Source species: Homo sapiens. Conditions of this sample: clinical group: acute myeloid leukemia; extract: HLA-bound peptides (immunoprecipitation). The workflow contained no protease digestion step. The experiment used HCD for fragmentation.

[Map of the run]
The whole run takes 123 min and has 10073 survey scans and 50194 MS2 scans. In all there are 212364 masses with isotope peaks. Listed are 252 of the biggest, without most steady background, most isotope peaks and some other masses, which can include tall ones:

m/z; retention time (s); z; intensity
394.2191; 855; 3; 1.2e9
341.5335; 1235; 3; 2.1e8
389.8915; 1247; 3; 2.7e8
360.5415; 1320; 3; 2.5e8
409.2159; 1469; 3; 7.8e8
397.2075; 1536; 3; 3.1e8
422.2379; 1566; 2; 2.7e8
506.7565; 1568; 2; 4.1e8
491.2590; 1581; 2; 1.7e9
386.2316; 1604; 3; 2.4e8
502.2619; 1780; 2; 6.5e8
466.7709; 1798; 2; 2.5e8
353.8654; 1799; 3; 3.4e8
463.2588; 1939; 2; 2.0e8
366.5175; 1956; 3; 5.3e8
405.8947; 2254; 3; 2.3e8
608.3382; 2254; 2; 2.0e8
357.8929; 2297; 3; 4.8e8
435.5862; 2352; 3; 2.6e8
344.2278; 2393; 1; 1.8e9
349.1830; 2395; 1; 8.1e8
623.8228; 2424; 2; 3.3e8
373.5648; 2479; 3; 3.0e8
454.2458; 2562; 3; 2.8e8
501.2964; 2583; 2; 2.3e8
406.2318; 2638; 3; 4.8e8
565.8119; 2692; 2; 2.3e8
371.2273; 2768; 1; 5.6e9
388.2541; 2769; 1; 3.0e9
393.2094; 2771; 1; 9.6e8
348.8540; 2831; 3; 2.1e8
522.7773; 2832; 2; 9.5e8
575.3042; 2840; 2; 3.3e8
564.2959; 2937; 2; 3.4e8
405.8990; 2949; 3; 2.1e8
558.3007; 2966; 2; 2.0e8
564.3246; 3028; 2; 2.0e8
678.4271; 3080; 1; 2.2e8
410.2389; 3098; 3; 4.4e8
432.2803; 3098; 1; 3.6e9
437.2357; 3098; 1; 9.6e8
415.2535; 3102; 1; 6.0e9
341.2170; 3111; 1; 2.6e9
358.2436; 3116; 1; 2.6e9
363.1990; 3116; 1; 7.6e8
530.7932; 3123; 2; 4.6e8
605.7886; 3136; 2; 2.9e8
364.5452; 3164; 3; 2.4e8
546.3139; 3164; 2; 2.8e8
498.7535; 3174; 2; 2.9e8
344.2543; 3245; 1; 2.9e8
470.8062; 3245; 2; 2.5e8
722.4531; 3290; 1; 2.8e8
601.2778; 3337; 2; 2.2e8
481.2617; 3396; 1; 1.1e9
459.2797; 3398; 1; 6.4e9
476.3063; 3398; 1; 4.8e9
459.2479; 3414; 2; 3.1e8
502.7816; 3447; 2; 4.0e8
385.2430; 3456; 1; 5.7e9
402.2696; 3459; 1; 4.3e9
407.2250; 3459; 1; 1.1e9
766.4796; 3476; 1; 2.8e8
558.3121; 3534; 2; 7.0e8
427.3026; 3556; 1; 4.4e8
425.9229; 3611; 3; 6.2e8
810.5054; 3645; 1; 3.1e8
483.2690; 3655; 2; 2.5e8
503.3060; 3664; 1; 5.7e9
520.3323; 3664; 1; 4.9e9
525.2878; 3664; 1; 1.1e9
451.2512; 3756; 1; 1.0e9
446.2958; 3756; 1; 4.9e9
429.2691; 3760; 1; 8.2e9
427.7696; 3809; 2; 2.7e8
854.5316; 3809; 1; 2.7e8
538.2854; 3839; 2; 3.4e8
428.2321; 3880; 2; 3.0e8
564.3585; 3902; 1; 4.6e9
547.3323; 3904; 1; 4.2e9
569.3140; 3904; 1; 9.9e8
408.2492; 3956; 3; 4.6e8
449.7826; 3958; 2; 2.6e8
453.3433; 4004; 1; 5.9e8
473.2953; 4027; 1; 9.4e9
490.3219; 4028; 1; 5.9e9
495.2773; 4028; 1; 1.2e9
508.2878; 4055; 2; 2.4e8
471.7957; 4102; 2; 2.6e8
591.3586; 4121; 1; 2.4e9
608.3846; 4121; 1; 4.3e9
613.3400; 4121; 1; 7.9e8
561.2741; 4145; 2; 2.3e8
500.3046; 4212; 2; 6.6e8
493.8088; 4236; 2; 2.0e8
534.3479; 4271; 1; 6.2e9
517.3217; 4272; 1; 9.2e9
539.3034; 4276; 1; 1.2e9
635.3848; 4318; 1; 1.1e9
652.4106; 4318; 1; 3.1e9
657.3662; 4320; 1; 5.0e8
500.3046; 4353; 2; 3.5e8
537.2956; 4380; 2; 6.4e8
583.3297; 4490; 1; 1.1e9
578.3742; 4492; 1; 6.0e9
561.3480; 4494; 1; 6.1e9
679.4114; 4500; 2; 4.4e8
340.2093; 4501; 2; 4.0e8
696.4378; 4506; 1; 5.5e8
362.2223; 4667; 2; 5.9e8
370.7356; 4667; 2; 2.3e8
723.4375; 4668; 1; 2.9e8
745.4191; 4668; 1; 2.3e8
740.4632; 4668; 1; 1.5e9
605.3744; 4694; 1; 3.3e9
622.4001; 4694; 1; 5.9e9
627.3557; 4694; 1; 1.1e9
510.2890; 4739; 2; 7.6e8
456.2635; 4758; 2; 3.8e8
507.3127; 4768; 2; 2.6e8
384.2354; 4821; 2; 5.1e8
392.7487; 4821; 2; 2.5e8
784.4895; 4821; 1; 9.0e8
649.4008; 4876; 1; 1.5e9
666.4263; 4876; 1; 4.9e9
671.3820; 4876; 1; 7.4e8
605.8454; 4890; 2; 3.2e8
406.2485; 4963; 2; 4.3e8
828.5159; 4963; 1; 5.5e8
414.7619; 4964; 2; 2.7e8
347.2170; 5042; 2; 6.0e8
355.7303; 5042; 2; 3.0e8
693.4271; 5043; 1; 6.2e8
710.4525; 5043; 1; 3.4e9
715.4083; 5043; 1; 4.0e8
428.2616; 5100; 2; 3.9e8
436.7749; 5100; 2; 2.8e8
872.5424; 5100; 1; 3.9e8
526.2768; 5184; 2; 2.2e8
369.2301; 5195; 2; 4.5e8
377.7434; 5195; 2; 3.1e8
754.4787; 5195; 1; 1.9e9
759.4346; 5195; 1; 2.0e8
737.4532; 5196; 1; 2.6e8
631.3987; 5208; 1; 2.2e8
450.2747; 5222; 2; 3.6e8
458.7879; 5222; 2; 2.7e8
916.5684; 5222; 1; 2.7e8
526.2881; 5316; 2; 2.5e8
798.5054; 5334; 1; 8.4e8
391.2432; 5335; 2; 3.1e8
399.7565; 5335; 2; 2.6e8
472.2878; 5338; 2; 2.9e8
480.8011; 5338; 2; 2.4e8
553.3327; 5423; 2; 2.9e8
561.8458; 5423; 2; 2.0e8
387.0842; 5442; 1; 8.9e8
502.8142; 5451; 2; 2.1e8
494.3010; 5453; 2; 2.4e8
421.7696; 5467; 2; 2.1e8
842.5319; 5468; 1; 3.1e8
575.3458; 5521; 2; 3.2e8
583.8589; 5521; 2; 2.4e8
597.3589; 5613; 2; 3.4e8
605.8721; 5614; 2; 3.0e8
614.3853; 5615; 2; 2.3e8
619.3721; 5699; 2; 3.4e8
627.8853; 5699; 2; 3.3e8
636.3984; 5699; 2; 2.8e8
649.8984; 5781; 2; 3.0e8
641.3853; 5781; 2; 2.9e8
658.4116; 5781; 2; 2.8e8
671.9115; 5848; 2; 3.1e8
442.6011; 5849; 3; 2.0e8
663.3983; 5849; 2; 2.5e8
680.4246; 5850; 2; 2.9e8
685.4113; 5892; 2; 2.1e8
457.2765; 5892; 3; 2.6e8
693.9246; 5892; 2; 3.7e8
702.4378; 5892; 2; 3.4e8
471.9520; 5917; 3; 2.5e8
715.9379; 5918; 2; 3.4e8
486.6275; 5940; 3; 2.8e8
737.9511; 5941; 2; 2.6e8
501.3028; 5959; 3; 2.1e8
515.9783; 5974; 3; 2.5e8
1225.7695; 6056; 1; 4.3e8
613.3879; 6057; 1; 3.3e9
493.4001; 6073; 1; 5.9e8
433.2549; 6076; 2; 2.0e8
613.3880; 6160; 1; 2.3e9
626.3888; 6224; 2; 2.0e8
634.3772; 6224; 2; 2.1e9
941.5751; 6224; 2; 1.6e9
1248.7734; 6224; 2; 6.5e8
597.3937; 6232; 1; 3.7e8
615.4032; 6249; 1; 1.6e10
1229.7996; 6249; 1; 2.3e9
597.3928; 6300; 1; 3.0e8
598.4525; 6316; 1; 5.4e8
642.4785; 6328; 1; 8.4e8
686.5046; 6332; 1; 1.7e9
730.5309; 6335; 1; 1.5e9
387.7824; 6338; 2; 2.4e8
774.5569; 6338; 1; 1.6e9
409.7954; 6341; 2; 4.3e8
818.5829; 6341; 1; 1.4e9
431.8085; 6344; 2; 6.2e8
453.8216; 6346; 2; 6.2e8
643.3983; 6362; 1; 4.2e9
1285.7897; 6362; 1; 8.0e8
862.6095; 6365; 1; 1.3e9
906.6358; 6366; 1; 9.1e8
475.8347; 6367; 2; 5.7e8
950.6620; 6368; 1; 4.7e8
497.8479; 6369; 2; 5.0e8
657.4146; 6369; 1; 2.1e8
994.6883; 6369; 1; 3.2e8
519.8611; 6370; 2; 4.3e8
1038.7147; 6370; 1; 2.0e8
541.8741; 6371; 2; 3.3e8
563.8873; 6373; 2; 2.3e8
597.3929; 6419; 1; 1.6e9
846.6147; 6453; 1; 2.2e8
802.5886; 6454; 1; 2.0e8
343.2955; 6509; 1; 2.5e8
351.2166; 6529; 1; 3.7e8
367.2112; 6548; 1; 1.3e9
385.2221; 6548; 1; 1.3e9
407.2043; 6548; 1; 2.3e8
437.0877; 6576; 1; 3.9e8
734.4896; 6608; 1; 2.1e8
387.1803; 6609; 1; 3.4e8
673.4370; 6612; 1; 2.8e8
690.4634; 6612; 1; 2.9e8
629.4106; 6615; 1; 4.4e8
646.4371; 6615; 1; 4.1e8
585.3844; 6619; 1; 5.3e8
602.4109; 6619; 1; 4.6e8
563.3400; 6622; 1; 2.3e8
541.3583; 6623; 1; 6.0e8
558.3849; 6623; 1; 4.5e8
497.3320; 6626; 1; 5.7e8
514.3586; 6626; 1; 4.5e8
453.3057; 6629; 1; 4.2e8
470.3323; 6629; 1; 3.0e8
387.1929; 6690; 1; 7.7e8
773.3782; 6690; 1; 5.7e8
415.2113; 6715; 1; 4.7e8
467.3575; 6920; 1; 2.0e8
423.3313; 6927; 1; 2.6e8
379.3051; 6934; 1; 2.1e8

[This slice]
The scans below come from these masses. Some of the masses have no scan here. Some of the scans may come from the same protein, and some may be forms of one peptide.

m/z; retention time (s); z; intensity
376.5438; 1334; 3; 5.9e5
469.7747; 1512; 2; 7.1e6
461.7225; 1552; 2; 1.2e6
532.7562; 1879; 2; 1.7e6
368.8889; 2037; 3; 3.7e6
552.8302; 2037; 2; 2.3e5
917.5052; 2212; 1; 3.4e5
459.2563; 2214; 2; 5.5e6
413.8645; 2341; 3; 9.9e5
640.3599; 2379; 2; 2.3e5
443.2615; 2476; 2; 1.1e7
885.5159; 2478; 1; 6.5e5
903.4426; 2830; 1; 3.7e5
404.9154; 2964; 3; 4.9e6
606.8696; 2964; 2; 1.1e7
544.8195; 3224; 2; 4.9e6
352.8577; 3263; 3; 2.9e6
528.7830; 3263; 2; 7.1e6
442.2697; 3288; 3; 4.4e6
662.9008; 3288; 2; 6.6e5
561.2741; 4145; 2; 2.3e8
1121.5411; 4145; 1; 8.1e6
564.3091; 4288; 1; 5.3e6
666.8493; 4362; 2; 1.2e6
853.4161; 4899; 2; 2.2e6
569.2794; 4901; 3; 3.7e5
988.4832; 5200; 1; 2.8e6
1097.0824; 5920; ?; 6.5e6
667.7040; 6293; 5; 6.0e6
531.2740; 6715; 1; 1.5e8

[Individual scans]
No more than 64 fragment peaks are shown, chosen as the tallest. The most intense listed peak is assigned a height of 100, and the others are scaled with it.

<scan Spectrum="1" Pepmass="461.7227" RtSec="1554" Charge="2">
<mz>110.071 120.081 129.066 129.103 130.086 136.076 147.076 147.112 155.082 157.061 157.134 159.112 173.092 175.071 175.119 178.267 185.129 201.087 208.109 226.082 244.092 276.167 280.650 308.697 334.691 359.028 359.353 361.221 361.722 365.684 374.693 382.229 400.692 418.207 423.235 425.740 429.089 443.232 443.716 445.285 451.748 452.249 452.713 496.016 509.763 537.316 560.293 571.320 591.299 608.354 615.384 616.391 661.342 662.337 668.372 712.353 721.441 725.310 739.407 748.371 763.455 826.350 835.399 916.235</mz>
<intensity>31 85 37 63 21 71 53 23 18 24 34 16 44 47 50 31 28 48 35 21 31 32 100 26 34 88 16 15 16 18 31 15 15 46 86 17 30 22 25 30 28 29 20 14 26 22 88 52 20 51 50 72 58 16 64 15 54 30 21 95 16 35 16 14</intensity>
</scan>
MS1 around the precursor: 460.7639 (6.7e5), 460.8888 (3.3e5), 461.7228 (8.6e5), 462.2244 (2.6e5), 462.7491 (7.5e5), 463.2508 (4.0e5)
Leading candidate: SSSTHFTR [near certain, 99%]
Protein: Mitogen-activated protein kinase kinase kinase 1 (MAP3K1, Q13233)
Fragment matches: 175.119: y1, 276.167: y2, 423.235: y3, 560.293: y4, 280.650: y4++, 661.342: y5, 748.371: y6, 374.693: y6++, 835.399: y7, 418.207: y7++, 175.071: b2, 365.684: y6-H2O++, 157.061: b2-H2O, 244.092: b3-H2O, 147.076: a2, 452.713: p-H2O++, 110.071: H immonium, 120.081: F immonium

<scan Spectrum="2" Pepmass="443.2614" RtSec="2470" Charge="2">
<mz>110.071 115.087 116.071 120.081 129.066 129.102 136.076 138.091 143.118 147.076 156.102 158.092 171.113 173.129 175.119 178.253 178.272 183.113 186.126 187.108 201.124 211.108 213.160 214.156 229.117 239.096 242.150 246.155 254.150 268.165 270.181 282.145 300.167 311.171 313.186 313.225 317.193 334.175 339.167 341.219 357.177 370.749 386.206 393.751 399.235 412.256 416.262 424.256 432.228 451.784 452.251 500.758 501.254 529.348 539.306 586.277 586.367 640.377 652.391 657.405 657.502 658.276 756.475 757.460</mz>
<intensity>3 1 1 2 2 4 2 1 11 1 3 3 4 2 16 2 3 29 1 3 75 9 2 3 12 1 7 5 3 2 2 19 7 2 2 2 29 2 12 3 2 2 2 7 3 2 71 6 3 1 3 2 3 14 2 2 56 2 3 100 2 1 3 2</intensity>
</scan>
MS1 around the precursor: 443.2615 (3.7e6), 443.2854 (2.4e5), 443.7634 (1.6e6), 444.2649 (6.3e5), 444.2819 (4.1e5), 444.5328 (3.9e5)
Leading candidate: EVAGIVAAR [near certain, 99%]
Protein: Cytosolic acyl coenzyme A thioester hydrolase (ACOT7, O00154)
Fragment matches: 175.119: y1, 246.155: y2, 317.193: y3, 416.262: y4, 529.348: y5, 586.367: y6, 657.405: y7, 756.475: y8, 229.117: b2, 357.177: b4, 158.092: y1-NH3, 300.167: y3-NH3, 399.235: y4-NH3, 211.108: b2-H2O, 282.145: b3-H2O, 339.167: b4-H2O, 452.251: b5-H2O, 201.124: a2, 129.066: internal-AG, 143.118: internal-VA-CO, 171.113: internal-VA, 213.160: internal-IV, 242.150: internal-AGI, 270.181: internal-GIV, 341.219: internal-VAGI

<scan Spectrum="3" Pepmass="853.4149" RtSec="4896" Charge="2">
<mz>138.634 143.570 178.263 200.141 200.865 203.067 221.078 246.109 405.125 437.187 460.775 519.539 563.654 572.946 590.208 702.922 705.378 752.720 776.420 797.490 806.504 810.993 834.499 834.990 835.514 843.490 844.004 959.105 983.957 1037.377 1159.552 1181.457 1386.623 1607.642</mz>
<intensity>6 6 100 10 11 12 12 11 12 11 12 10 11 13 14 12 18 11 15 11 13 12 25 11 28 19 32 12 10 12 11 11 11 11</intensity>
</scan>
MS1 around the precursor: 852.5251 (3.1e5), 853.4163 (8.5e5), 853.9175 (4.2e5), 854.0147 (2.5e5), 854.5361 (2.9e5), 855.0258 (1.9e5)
Leading candidate: SDDSNAVQLAKSLGVDS [very likely, 90%]
Protein: Phospholipase A-2-activating protein (PLAA, Q9Y263)
Fragment matches: 221.078: y2, 705.378: y7, 776.420: y8, 203.067: b2, 405.125: b4, 590.208: b6

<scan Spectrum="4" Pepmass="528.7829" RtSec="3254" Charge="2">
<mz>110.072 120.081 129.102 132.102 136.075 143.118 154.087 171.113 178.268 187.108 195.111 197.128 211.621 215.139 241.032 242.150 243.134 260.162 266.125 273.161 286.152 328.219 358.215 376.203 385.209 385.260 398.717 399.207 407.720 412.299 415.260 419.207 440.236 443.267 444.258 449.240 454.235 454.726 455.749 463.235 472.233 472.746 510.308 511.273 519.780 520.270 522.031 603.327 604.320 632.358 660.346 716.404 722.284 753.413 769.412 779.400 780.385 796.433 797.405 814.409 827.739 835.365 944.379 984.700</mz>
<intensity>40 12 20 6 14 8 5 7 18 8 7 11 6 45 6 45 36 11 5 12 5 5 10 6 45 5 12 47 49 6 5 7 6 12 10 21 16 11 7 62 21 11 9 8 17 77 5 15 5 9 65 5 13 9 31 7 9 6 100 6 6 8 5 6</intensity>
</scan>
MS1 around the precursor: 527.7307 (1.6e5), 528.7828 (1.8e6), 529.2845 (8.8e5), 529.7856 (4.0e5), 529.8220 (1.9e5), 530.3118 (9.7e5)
Leading candidate: ERFGLGHQL [near certain, 98%]
Protein: Protein mono-ADP-ribosyltransferase PARP8 (PARP8, Q8N3A8)
Fragment matches: 132.102: y1, 260.162: y2, 286.152: b2, 603.327: b5, 660.346: b6, 797.405: b7, 399.207: b7++, 463.235: b8++, 242.150: y2-H2O, 243.134: y2-NH3, 455.749: y8-NH3++, 472.233: b4-H2O, 779.400: b7-H2O, 780.385: b7-NH3, 454.726: b8-NH3++, 769.412: a7, 519.780: p-H2O++, 520.270: p-NH3++, 143.118: internal-GL-CO, 171.113: internal-GL, 266.125: internal-HQ, 110.072: H immonium, 120.081: F immonium

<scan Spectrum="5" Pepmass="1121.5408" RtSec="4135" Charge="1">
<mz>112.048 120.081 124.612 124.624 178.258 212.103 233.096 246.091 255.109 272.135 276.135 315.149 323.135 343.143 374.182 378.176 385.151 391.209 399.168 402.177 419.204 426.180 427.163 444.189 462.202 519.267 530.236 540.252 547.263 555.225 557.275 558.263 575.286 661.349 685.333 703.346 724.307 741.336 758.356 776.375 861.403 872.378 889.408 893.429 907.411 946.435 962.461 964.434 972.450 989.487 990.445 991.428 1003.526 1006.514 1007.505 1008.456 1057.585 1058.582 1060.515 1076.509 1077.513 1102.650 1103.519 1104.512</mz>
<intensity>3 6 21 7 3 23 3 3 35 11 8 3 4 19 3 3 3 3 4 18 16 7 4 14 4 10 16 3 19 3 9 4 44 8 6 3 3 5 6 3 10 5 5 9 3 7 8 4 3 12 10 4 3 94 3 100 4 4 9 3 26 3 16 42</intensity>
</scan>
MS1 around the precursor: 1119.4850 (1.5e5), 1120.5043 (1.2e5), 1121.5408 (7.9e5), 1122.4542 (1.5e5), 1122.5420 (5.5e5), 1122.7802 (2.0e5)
Leading candidate: DRFQPNMTL [near certain, 99%]
Protein: Proteasome subunit beta type-10 (PSMB10, P40306)
Fragment matches: 575.286: y5, 703.346: y6, 1006.514: y8, 272.135: b2, 419.204: b3, 547.263: b4, 758.356: b6, 990.445: b8, 557.275: y5-H2O, 558.263: y5-NH3, 685.333: y6-H2O, 989.487: y8-NH3, 530.236: b4-NH3, 741.336: b6-NH3, 872.378: b7-NH3, 391.209: a3, 519.267: a4, 1104.512: p-NH3, 212.103: internal-PN, 233.096: internal-MT, 246.091: internal-NM, 276.135: internal-FQ, 343.143: internal-PNM, 444.189: internal-PNMT, 120.081: F immonium

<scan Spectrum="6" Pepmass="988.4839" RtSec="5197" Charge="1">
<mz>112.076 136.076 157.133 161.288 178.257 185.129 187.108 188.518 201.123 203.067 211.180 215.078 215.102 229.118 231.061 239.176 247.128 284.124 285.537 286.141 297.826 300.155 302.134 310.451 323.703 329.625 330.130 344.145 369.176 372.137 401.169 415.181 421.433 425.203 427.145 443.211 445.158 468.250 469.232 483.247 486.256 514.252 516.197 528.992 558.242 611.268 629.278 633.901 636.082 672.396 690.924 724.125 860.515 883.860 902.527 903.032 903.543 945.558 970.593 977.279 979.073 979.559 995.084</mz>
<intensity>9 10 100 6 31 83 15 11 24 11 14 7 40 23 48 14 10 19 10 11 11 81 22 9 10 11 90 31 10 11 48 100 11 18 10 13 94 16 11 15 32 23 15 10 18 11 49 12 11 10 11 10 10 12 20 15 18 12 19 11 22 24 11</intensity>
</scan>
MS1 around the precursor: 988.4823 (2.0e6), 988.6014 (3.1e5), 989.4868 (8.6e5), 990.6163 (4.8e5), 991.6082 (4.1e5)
Leading candidate: AIDDVDIDL [very likely, 95%]
Protein: Protein mono-ADP-ribosyltransferase PARP8 (PARP8, Q8N3A8)
Fragment matches: 247.128: y2, 185.129: b2, 300.155: b3, 415.181: b4, 514.252: b5, 629.278: b6, 229.118: y2-H2O, 611.268: b6-H2O, 157.133: a2, 486.256: a5, 330.130: internal-DDV, 344.145: internal-IDD, 443.211: internal-IDDV, 445.158: internal-DDVD

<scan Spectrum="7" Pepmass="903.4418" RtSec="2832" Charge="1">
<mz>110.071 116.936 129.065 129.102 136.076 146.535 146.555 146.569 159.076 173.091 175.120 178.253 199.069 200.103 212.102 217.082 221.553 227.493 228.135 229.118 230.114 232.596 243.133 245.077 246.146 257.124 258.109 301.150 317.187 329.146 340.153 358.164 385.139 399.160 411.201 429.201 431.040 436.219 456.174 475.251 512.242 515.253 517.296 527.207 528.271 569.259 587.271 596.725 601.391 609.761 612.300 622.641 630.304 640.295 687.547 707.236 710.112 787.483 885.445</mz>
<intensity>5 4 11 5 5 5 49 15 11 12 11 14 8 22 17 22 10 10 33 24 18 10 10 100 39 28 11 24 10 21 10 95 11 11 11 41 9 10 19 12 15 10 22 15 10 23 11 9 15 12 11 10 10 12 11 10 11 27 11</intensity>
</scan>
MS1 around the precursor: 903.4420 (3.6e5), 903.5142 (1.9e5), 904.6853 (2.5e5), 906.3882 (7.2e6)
Leading candidate: DEIATGAQV [very likely, 95%]
Protein: Protein mono-ADP-ribosyltransferase PARP8 (PARP8, Q8N3A8)
Fragment matches: 246.146: y2, 317.187: y3, 475.251: y5, 245.077: b2, 358.164: b3, 429.201: b4, 587.271: b6, 228.135: y2-H2O, 528.271: y6-H2O, 512.242: b5-H2O, 569.259: b6-H2O, 640.295: b7-H2O, 217.082: a2, 885.445: p-H2O, 212.102: internal-ATG-H2O, 230.114: internal-ATG, 257.124: internal-GAQ, 301.150: internal-ATGA

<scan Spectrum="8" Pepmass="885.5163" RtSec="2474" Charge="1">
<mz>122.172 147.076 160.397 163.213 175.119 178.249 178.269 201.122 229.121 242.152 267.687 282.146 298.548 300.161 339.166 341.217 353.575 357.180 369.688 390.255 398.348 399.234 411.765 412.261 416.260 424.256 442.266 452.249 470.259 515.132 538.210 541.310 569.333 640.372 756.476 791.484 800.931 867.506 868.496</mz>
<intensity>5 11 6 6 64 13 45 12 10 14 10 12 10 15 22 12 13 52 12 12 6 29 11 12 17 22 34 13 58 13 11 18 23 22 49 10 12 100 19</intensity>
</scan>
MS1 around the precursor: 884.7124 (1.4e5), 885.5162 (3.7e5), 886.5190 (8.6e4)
Same neutral mass as scan 2, at another charge and at about the same time. The peaks in common include scan 2's b2, b4, y1, y4 and y8.
Leading candidate: EVAGIVAAR [near certain, 99%]
Protein: Cytosolic acyl coenzyme A thioester hydrolase (ACOT7, O00154)
Fragment matches: 175.119: y1, 416.260: y4, 756.476: y8, 229.121: b2, 300.161: b3, 357.180: b4, 470.259: b5, 569.333: b6, 640.372: b7, 399.234: y4-NH3, 339.166: b4-H2O, 452.249: b5-H2O, 201.122: a2, 442.266: a5, 867.506: p-H2O, 868.496: p-NH3, 242.152: internal-AGI

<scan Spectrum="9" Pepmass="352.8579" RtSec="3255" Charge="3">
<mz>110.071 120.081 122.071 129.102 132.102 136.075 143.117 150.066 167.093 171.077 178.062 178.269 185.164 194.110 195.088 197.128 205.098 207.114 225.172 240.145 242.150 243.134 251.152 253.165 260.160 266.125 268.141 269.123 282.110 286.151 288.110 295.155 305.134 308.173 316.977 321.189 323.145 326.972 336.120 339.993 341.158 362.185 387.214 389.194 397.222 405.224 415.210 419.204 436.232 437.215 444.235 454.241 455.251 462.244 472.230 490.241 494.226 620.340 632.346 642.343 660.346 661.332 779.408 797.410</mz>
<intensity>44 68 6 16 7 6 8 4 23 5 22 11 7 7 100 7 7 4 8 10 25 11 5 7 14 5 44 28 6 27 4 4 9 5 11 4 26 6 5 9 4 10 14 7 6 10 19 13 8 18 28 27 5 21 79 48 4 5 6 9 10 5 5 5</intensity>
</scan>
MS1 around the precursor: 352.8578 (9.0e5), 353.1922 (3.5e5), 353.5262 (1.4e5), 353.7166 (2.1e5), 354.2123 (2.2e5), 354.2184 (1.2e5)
Same neutral mass as scan 4, at another charge and at about the same time. The peaks in common include scan 4's b2, b6, b7, y1 and y2.
Leading candidate: ERFGLGHQL [near certain, 99%]
Protein: Protein mono-ADP-ribosyltransferase PARP8 (PARP8, Q8N3A8)
Fragment matches: 132.102: y1, 260.160: y2, 397.222: y3, 454.241: y4, 286.151: b2, 490.241: b4, 660.346: b6, 797.410: b7, 242.150: y2-H2O, 243.134: y2-NH3, 436.232: y4-H2O, 437.215: y4-NH3, 268.141: b2-H2O, 269.123: b2-NH3, 415.210: b3-H2O, 472.230: b4-H2O, 405.224: a3, 462.244: a4, 167.093: internal-GH-CO, 195.088: internal-GH, 205.098: internal-FG, 266.125: internal-HQ, 308.173: internal-LGH, 323.145: internal-GHQ, 110.071: H immonium, 120.081: F immonium

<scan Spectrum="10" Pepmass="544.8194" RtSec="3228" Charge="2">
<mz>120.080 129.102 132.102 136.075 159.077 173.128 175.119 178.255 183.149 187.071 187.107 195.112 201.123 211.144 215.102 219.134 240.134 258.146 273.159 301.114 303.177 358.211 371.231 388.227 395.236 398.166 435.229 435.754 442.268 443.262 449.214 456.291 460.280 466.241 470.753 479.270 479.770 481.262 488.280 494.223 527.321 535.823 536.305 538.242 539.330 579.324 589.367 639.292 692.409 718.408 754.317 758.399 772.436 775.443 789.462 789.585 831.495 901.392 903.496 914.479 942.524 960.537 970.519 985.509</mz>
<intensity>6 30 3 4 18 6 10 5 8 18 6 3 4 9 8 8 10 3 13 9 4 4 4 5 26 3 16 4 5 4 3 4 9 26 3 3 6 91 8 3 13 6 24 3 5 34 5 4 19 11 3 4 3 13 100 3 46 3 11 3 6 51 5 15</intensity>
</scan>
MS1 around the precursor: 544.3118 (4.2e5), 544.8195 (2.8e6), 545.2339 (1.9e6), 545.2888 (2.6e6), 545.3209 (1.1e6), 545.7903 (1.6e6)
Leading candidate: KELERLTSL [near certain, 99%]
Protein: DnaJ homolog subfamily B member 14 (DNAJB14, Q8TBM8)
Fragment matches: 132.102: y1, 219.134: y2, 589.367: y5, 718.408: y6, 831.495: y7, 960.537: y8, 258.146: b2, 371.231: b3, 435.754: b7++, 479.270: b8++, 201.123: y2-H2O, 942.524: y8-H2O, 240.134: b2-H2O, 470.753: b8-NH3++, 536.305: p-NH3++

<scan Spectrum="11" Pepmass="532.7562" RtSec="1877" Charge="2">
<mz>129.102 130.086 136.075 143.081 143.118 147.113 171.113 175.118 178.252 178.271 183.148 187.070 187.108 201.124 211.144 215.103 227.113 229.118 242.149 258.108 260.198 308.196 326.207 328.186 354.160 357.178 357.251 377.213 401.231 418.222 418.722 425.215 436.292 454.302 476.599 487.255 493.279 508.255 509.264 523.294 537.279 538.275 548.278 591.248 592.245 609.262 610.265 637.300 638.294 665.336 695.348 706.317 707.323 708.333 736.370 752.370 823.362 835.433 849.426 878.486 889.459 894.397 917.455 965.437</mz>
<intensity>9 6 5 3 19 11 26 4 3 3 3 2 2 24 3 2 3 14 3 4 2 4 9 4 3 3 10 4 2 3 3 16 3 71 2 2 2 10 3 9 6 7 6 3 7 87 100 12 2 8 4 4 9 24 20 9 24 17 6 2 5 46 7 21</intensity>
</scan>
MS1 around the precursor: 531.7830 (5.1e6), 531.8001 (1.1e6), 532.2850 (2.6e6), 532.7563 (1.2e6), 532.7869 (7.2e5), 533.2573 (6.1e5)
Leading candidate: VAADAEMTTR [near certain, 99%]
Protein: Proteasome subunit beta type-10 (PSMB10, P40306)
Fragment matches: 175.118: y1, 377.213: y3, 508.255: y4, 637.300: y5, 708.333: y6, 823.362: y7, 894.397: y8, 965.437: y9, 171.113: b2, 242.149: b3, 357.178: b4, 143.118: a2, 258.108: internal-AAD

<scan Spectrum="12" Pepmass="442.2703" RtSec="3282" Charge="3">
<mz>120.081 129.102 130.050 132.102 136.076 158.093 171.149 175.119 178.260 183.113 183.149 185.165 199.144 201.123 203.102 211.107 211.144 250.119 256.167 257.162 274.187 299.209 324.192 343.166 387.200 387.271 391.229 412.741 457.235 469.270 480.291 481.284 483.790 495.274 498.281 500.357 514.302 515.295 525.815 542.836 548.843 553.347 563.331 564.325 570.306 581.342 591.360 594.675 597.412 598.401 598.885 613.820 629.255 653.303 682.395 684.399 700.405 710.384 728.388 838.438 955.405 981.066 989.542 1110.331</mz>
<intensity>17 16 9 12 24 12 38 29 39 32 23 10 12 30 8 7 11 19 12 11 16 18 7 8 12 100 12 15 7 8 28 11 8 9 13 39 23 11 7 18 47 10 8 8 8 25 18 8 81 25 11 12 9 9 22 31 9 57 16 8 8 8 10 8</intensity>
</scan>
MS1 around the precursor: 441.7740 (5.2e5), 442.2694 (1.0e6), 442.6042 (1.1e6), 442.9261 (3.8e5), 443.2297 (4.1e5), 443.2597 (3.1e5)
Leading candidate: EVIRTEPIIVR [near certain, 99%]
Protein: Protein mono-ADP-ribosyltransferase PARP8 (PARP8, Q8N3A8)
Fragment matches: 175.119: y1, 274.187: y2, 387.271: y3, 500.357: y4, 597.412: y5, 299.209: y5++, 548.843: y9++, 728.388: b6, 158.093: y1-NH3, 257.162: y2-NH3, 483.790: y8-NH3++, 211.107: b2-H2O, 324.192: b3-H2O, 480.291: b4-H2O, 481.284: b4-NH3, 581.342: b5-H2O, 710.384: b6-H2O, 201.123: a2, 183.149: internal-PI-CO, 211.144: internal-PI, 387.200: internal-RTE

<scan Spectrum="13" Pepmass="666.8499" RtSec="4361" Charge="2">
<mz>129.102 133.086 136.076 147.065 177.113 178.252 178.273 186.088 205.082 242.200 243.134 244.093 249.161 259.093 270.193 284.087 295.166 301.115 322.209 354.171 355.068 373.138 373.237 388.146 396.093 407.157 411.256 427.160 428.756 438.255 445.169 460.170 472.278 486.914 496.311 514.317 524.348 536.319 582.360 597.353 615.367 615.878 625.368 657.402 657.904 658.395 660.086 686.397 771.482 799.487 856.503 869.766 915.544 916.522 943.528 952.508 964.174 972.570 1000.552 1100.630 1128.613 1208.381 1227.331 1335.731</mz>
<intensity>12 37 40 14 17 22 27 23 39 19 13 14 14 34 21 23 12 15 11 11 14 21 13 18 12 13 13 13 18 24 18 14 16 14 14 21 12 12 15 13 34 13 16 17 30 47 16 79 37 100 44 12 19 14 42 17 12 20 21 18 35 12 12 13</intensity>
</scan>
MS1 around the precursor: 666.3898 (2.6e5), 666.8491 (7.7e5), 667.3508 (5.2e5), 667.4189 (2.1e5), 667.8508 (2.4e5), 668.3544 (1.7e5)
Leading candidate: RLPFTALGSGQDA [near certain, 99%]
Protein: Proteasome subunit beta type-10 (PSMB10, P40306)
Fragment matches: 205.082: y2, 270.193: b2, 514.317: b4, 615.367: b5, 686.397: b6, 799.487: b7, 856.503: b8, 428.756: b8++, 943.528: b9, 472.278: b9++, 1000.552: b10, 1128.613: b11, 373.138: y4-NH3, 460.170: y5-NH3, 496.311: b4-H2O, 597.353: b5-H2O, 242.200: a2, 915.544: a9, 972.570: a10, 1100.630: a11, 301.115: internal-GQD, 388.146: internal-SGQD

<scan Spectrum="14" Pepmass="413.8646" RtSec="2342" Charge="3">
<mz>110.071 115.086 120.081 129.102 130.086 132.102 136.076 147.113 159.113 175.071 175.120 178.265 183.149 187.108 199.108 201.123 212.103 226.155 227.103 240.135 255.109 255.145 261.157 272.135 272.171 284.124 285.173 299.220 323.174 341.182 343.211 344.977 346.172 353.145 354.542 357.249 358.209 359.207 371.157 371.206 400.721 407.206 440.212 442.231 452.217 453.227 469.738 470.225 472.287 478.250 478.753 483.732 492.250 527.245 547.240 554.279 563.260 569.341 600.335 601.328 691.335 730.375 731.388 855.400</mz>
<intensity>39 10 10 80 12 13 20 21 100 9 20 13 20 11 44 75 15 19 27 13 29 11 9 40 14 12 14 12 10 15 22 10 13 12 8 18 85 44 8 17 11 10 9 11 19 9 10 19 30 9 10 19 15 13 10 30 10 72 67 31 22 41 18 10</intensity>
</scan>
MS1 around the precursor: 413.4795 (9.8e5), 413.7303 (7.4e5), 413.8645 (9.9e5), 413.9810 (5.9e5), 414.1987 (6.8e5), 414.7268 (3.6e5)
Leading candidate: SVSSSTHFTRM [near certain, 99%]
Protein: Mitogen-activated protein kinase kinase kinase 1 (MAP3K1, Q13233)
Fragment matches: 407.206: y3, 554.279: y4, 691.335: y5, 346.172: y5++, 440.212: y7++, 483.732: y8++, 527.245: y9++, 187.108: b2, 159.113: a2, 110.071: H immonium, 120.081: F immonium

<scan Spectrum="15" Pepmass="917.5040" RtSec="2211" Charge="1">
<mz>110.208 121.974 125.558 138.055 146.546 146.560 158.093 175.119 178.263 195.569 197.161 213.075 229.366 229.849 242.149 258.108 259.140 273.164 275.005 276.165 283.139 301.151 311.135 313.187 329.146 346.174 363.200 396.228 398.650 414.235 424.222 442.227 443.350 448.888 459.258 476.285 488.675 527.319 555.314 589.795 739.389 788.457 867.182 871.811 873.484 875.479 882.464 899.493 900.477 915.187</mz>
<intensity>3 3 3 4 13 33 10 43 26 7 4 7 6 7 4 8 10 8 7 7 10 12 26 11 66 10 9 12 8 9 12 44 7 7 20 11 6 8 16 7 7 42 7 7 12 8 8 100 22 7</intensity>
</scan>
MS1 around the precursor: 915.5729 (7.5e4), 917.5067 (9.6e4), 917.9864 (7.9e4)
Leading candidate: EAGAIISTR [near certain, 99%]
Protein: Cytosolic acyl coenzyme A thioester hydrolase (ACOT7, O00154) (or a close relative)
Fragment matches: 175.119: y1, 276.165: y2, 363.200: y3, 476.285: y4, 788.457: y8, 258.108: b3, 329.146: b4, 442.227: b5, 555.314: b6, 459.258: y4-NH3, 311.135: b4-H2O, 424.222: b5-H2O, 301.151: a4, 414.235: a5, 527.319: a6, 899.493: p-H2O, 900.477: p-NH3, 242.149: internal-GAI, 313.187: internal-AGAI

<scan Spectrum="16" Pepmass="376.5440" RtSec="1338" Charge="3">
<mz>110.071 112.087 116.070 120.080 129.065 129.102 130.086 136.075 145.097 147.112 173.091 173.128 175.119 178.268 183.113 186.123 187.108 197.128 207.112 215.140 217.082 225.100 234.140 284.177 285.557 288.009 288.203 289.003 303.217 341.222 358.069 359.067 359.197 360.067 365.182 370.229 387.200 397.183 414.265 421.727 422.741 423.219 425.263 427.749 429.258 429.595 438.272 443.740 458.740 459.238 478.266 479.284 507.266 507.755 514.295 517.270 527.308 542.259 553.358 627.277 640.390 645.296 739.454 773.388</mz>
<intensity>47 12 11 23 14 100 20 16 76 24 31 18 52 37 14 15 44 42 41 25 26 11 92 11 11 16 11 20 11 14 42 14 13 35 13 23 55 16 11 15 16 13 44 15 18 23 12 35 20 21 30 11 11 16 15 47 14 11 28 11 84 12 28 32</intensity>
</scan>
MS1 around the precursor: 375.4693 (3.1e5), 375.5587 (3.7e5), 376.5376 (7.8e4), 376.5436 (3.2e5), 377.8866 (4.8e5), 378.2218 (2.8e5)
Leading candidate: TATDVSKHRL [near certain, 99%]
Protein: Mitogen-activated protein kinase kinase kinase 1 (MAP3K1, Q13233)
Fragment matches: 288.203: y2, 425.263: y3, 553.358: y4, 640.390: y5, 739.454: y6, 370.229: y6++, 427.749: y7++, 478.266: y8++, 173.091: b2, 145.097: a2, 110.071: H immonium, 112.087: R-NH3 immonium

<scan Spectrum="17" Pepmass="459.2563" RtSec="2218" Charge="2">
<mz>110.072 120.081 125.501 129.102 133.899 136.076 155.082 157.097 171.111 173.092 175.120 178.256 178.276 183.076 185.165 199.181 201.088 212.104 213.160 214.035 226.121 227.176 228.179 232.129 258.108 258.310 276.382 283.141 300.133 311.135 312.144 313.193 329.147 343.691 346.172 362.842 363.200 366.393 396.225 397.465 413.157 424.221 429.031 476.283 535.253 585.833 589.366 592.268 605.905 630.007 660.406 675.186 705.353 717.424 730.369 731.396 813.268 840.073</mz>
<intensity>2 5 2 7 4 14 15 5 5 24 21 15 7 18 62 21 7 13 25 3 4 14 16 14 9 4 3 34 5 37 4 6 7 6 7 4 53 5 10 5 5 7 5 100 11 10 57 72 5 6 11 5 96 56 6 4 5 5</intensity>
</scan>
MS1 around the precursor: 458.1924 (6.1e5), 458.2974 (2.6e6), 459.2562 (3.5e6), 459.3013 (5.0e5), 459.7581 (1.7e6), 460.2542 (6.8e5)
Same neutral mass as scan 15, at another charge and at about the same time. Recurring here: scan 15's b3, b4, y1, y3 and y4.
Leading candidate: EAGAIISTR [near certain, 99%]
Protein: Cytosolic acyl coenzyme A thioester hydrolase (ACOT7, O00154) (or a close relative)
Fragment matches: 175.120: y1, 363.200: y3, 476.283: y4, 589.366: y5, 660.406: y6, 717.424: y7, 201.088: b2, 258.108: b3, 329.147: b4, 346.172: y3-NH3, 183.076: b2-H2O, 311.135: b4-H2O, 424.221: b5-H2O, 173.092: a2, 199.181: internal-II-CO, 227.176: internal-II

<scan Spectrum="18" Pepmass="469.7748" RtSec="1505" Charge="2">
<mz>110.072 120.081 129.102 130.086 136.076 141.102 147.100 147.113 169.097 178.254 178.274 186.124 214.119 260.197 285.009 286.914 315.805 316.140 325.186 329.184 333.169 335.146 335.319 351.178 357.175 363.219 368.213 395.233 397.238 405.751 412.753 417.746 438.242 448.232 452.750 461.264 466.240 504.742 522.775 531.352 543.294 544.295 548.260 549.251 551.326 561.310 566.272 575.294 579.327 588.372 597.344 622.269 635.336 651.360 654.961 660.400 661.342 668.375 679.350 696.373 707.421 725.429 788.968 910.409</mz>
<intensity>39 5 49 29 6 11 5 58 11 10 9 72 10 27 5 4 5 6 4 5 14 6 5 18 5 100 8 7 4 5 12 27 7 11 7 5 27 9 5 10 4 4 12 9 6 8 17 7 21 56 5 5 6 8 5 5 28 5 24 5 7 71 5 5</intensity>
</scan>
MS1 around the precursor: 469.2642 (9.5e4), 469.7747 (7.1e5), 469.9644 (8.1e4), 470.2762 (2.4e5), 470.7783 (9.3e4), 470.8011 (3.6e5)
Leading candidate: NVHGGTILK [near certain, 99%]
Protein: Cytosolic acyl coenzyme A thioester hydrolase (ACOT7, O00154)
Fragment matches: 147.113: y1, 260.197: y2, 531.352: y5, 588.372: y6, 725.429: y7, 363.219: y7++, 412.753: y8++, 214.119: b2, 351.178: b3, 566.272: b6, 679.350: b7, 129.102: y1-H2O, 130.086: y1-NH3, 707.421: y7-H2O, 333.169: b3-H2O, 548.260: b6-H2O, 661.342: b7-H2O, 186.124: a2, 651.360: a7, 461.264: p-NH3++, 329.184: internal-GGTI, 110.072: H immonium

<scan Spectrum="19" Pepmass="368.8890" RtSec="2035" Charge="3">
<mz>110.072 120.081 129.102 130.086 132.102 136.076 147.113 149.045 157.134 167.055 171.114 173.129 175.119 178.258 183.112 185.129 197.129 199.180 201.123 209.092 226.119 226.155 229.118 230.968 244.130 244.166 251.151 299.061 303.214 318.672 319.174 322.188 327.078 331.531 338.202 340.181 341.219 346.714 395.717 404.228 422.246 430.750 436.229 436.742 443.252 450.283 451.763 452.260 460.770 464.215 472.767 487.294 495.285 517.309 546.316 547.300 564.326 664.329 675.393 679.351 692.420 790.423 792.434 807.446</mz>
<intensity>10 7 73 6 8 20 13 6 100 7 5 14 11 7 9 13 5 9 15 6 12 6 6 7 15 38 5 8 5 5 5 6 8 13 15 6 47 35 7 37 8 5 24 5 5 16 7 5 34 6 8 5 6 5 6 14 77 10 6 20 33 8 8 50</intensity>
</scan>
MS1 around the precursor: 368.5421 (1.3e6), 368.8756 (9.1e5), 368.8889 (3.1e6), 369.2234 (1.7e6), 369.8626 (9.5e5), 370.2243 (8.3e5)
Leading candidate: AILDKNFRK [near certain, 99%]
Protein: General transcription factor 3C polypeptide 3 (GTF3C3, Q9Y5Q9)
Fragment matches: 147.113: y1, 303.214: y2, 450.283: y3, 564.326: y4, 692.420: y5, 346.714: y5++, 807.446: y6, 404.228: y6++, 460.770: y7++, 517.309: y8++, 185.129: b2, 129.102: y1-H2O, 130.086: y1-NH3, 546.316: y4-H2O, 547.300: y4-NH3, 675.393: y5-NH3, 338.202: y5-NH3++, 790.423: y6-NH3, 395.717: y6-NH3++, 451.763: y7-H2O++, 452.260: y7-NH3++, 157.134: a2, 201.123: internal-LD-CO, 229.118: internal-LD, 244.130: internal-DK, 120.081: F immonium

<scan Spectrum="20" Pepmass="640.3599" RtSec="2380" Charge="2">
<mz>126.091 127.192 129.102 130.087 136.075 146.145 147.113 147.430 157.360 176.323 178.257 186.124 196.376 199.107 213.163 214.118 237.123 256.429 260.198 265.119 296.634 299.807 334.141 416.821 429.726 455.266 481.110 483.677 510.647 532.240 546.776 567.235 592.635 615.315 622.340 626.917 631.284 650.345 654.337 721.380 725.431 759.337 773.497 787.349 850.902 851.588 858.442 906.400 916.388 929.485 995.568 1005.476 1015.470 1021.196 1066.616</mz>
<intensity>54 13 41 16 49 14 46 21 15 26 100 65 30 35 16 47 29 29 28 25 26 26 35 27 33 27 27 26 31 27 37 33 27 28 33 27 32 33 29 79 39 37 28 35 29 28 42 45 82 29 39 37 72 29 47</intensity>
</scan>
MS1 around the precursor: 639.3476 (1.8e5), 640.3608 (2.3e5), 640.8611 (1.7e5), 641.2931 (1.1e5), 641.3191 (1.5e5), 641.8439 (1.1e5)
Against scan 18, the neutral mass is about 341.17 Da heavier. Recurring here: that scan's b2, y1, y2 and y7.
Leading candidate: NVAGNVHGGTILK [very likely, 90%]
Protein: Cytosolic acyl coenzyme A thioester hydrolase (ACOT7, O00154)
Fragment matches: 147.113: y1, 260.198: y2, 725.431: y7, 995.568: y10, 1066.616: y11, 214.118: b2, 129.102: y1-H2O, 130.087: y1-NH3, 186.124: a2

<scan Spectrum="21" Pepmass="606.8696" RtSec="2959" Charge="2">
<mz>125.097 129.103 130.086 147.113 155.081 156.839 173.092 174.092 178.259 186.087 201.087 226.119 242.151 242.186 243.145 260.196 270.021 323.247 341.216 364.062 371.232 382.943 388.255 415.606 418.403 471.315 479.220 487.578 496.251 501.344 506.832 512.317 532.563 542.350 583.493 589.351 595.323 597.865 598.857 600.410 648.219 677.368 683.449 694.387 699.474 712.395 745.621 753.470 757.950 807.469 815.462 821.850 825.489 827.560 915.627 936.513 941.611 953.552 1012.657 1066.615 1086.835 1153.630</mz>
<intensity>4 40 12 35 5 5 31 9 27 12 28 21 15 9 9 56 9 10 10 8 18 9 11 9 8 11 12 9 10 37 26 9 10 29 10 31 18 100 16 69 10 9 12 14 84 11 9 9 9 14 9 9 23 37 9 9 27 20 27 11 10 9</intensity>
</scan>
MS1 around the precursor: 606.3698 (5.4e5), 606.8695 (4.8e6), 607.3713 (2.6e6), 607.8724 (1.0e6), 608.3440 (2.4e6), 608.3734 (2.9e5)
Leading candidate: EAANKVVLQLK [near certain, 99%]
Protein: COMM domain-containing protein 8 (COMMD8, Q9NX08)
Fragment matches: 147.113: y1, 260.196: y2, 388.255: y3, 501.344: y4, 600.410: y5, 699.474: y6, 827.560: y7, 941.611: y8, 471.315: y8++, 1012.657: y9, 506.832: y9++, 542.350: y10++, 201.087: b2, 712.395: b7, 825.489: b8, 953.552: b9, 1066.615: b10, 129.103: y1-H2O, 130.086: y1-NH3, 242.186: y2-H2O, 371.232: y3-NH3, 496.251: b5-H2O, 595.323: b6-H2O, 694.387: b7-H2O, 807.469: b8-H2O, 936.513: b9-NH3, 173.092: a2, 597.865: p-H2O++, 186.087: internal-AN, 242.151: internal-LQ, 243.145: internal-NK

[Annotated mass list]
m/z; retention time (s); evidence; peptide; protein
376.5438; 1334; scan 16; TATDVSKHRL; MAP3K1
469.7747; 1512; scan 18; NVHGGTILK; ACOT7
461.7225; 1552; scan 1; SSSTHFTR; MAP3K1
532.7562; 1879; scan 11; VAADAEMTTR; PSMB10
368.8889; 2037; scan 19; AILDKNFRK; GTF3C3
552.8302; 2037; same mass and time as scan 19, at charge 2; AILDKNFRK; GTF3C3
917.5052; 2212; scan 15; EAGAIISTR; ACOT7 (or a close relative)
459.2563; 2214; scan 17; EAGAIISTR; ACOT7 (or a close relative)
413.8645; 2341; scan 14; SVSSSTHFTRM; MAP3K1
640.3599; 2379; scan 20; NVAGNVHGGTILK; ACOT7
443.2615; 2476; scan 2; EVAGIVAAR; ACOT7
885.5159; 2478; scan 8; EVAGIVAAR; ACOT7
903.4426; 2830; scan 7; DEIATGAQV; PARP8
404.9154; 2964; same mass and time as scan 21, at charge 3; EAANKVVLQLK; COMMD8
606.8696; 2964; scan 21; EAANKVVLQLK; COMMD8
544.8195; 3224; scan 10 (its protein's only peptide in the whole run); KELERLTSL; DNAJB14 (rests on one peptide)
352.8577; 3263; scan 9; ERFGLGHQL; PARP8
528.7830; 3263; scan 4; ERFGLGHQL; PARP8
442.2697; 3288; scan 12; EVIRTEPIIVR; PARP8
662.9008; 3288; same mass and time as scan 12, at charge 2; EVIRTEPIIVR; PARP8
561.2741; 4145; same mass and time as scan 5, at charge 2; DRFQPNMTL; PSMB10
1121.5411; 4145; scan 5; DRFQPNMTL; PSMB10
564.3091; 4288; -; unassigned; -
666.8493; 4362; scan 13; RLPFTALGSGQDA; PSMB10
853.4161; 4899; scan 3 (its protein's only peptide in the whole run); SDDSNAVQLAKSLGVDS; PLAA (rests on one peptide)
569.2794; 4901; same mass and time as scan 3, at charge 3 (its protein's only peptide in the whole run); SDDSNAVQLAKSLGVDS; PLAA (rests on one peptide)
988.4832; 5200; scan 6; AIDDVDIDL; PARP8
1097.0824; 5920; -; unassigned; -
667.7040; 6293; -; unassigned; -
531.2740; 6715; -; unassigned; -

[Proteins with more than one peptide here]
- Scans 1, 14 and 16: 3 peptides of Mitogen-activated protein kinase kinase kinase 1 (MAP3K1, Q13233). These scans cover residues 842-852 and 997-1006 of its 1512 residues.
- Scans 2, 8, 15, 17, 18 and 20: 4 peptides of Cytosolic acyl coenzyme A thioester hydrolase (ACOT7, O00154). These scans cover residues 66-78, 82-90 and 256-264 of its 380 residues. 1 of the peptides could also come from a close relative.
- Scans 4, 6, 7, 9 and 12: 4 peptides of Protein mono-ADP-ribosyltransferase PARP8 (PARP8, Q8N3A8). These scans cover residues 177-185, 201-211, 236-244 and 549-557 of its 854 residues.
- Scans 5, 11 and 13: 3 peptides of Proteasome subunit beta type-10 (PSMB10, P40306). These scans cover residues 87-96, 160-172 and 179-187 of its 273 residues.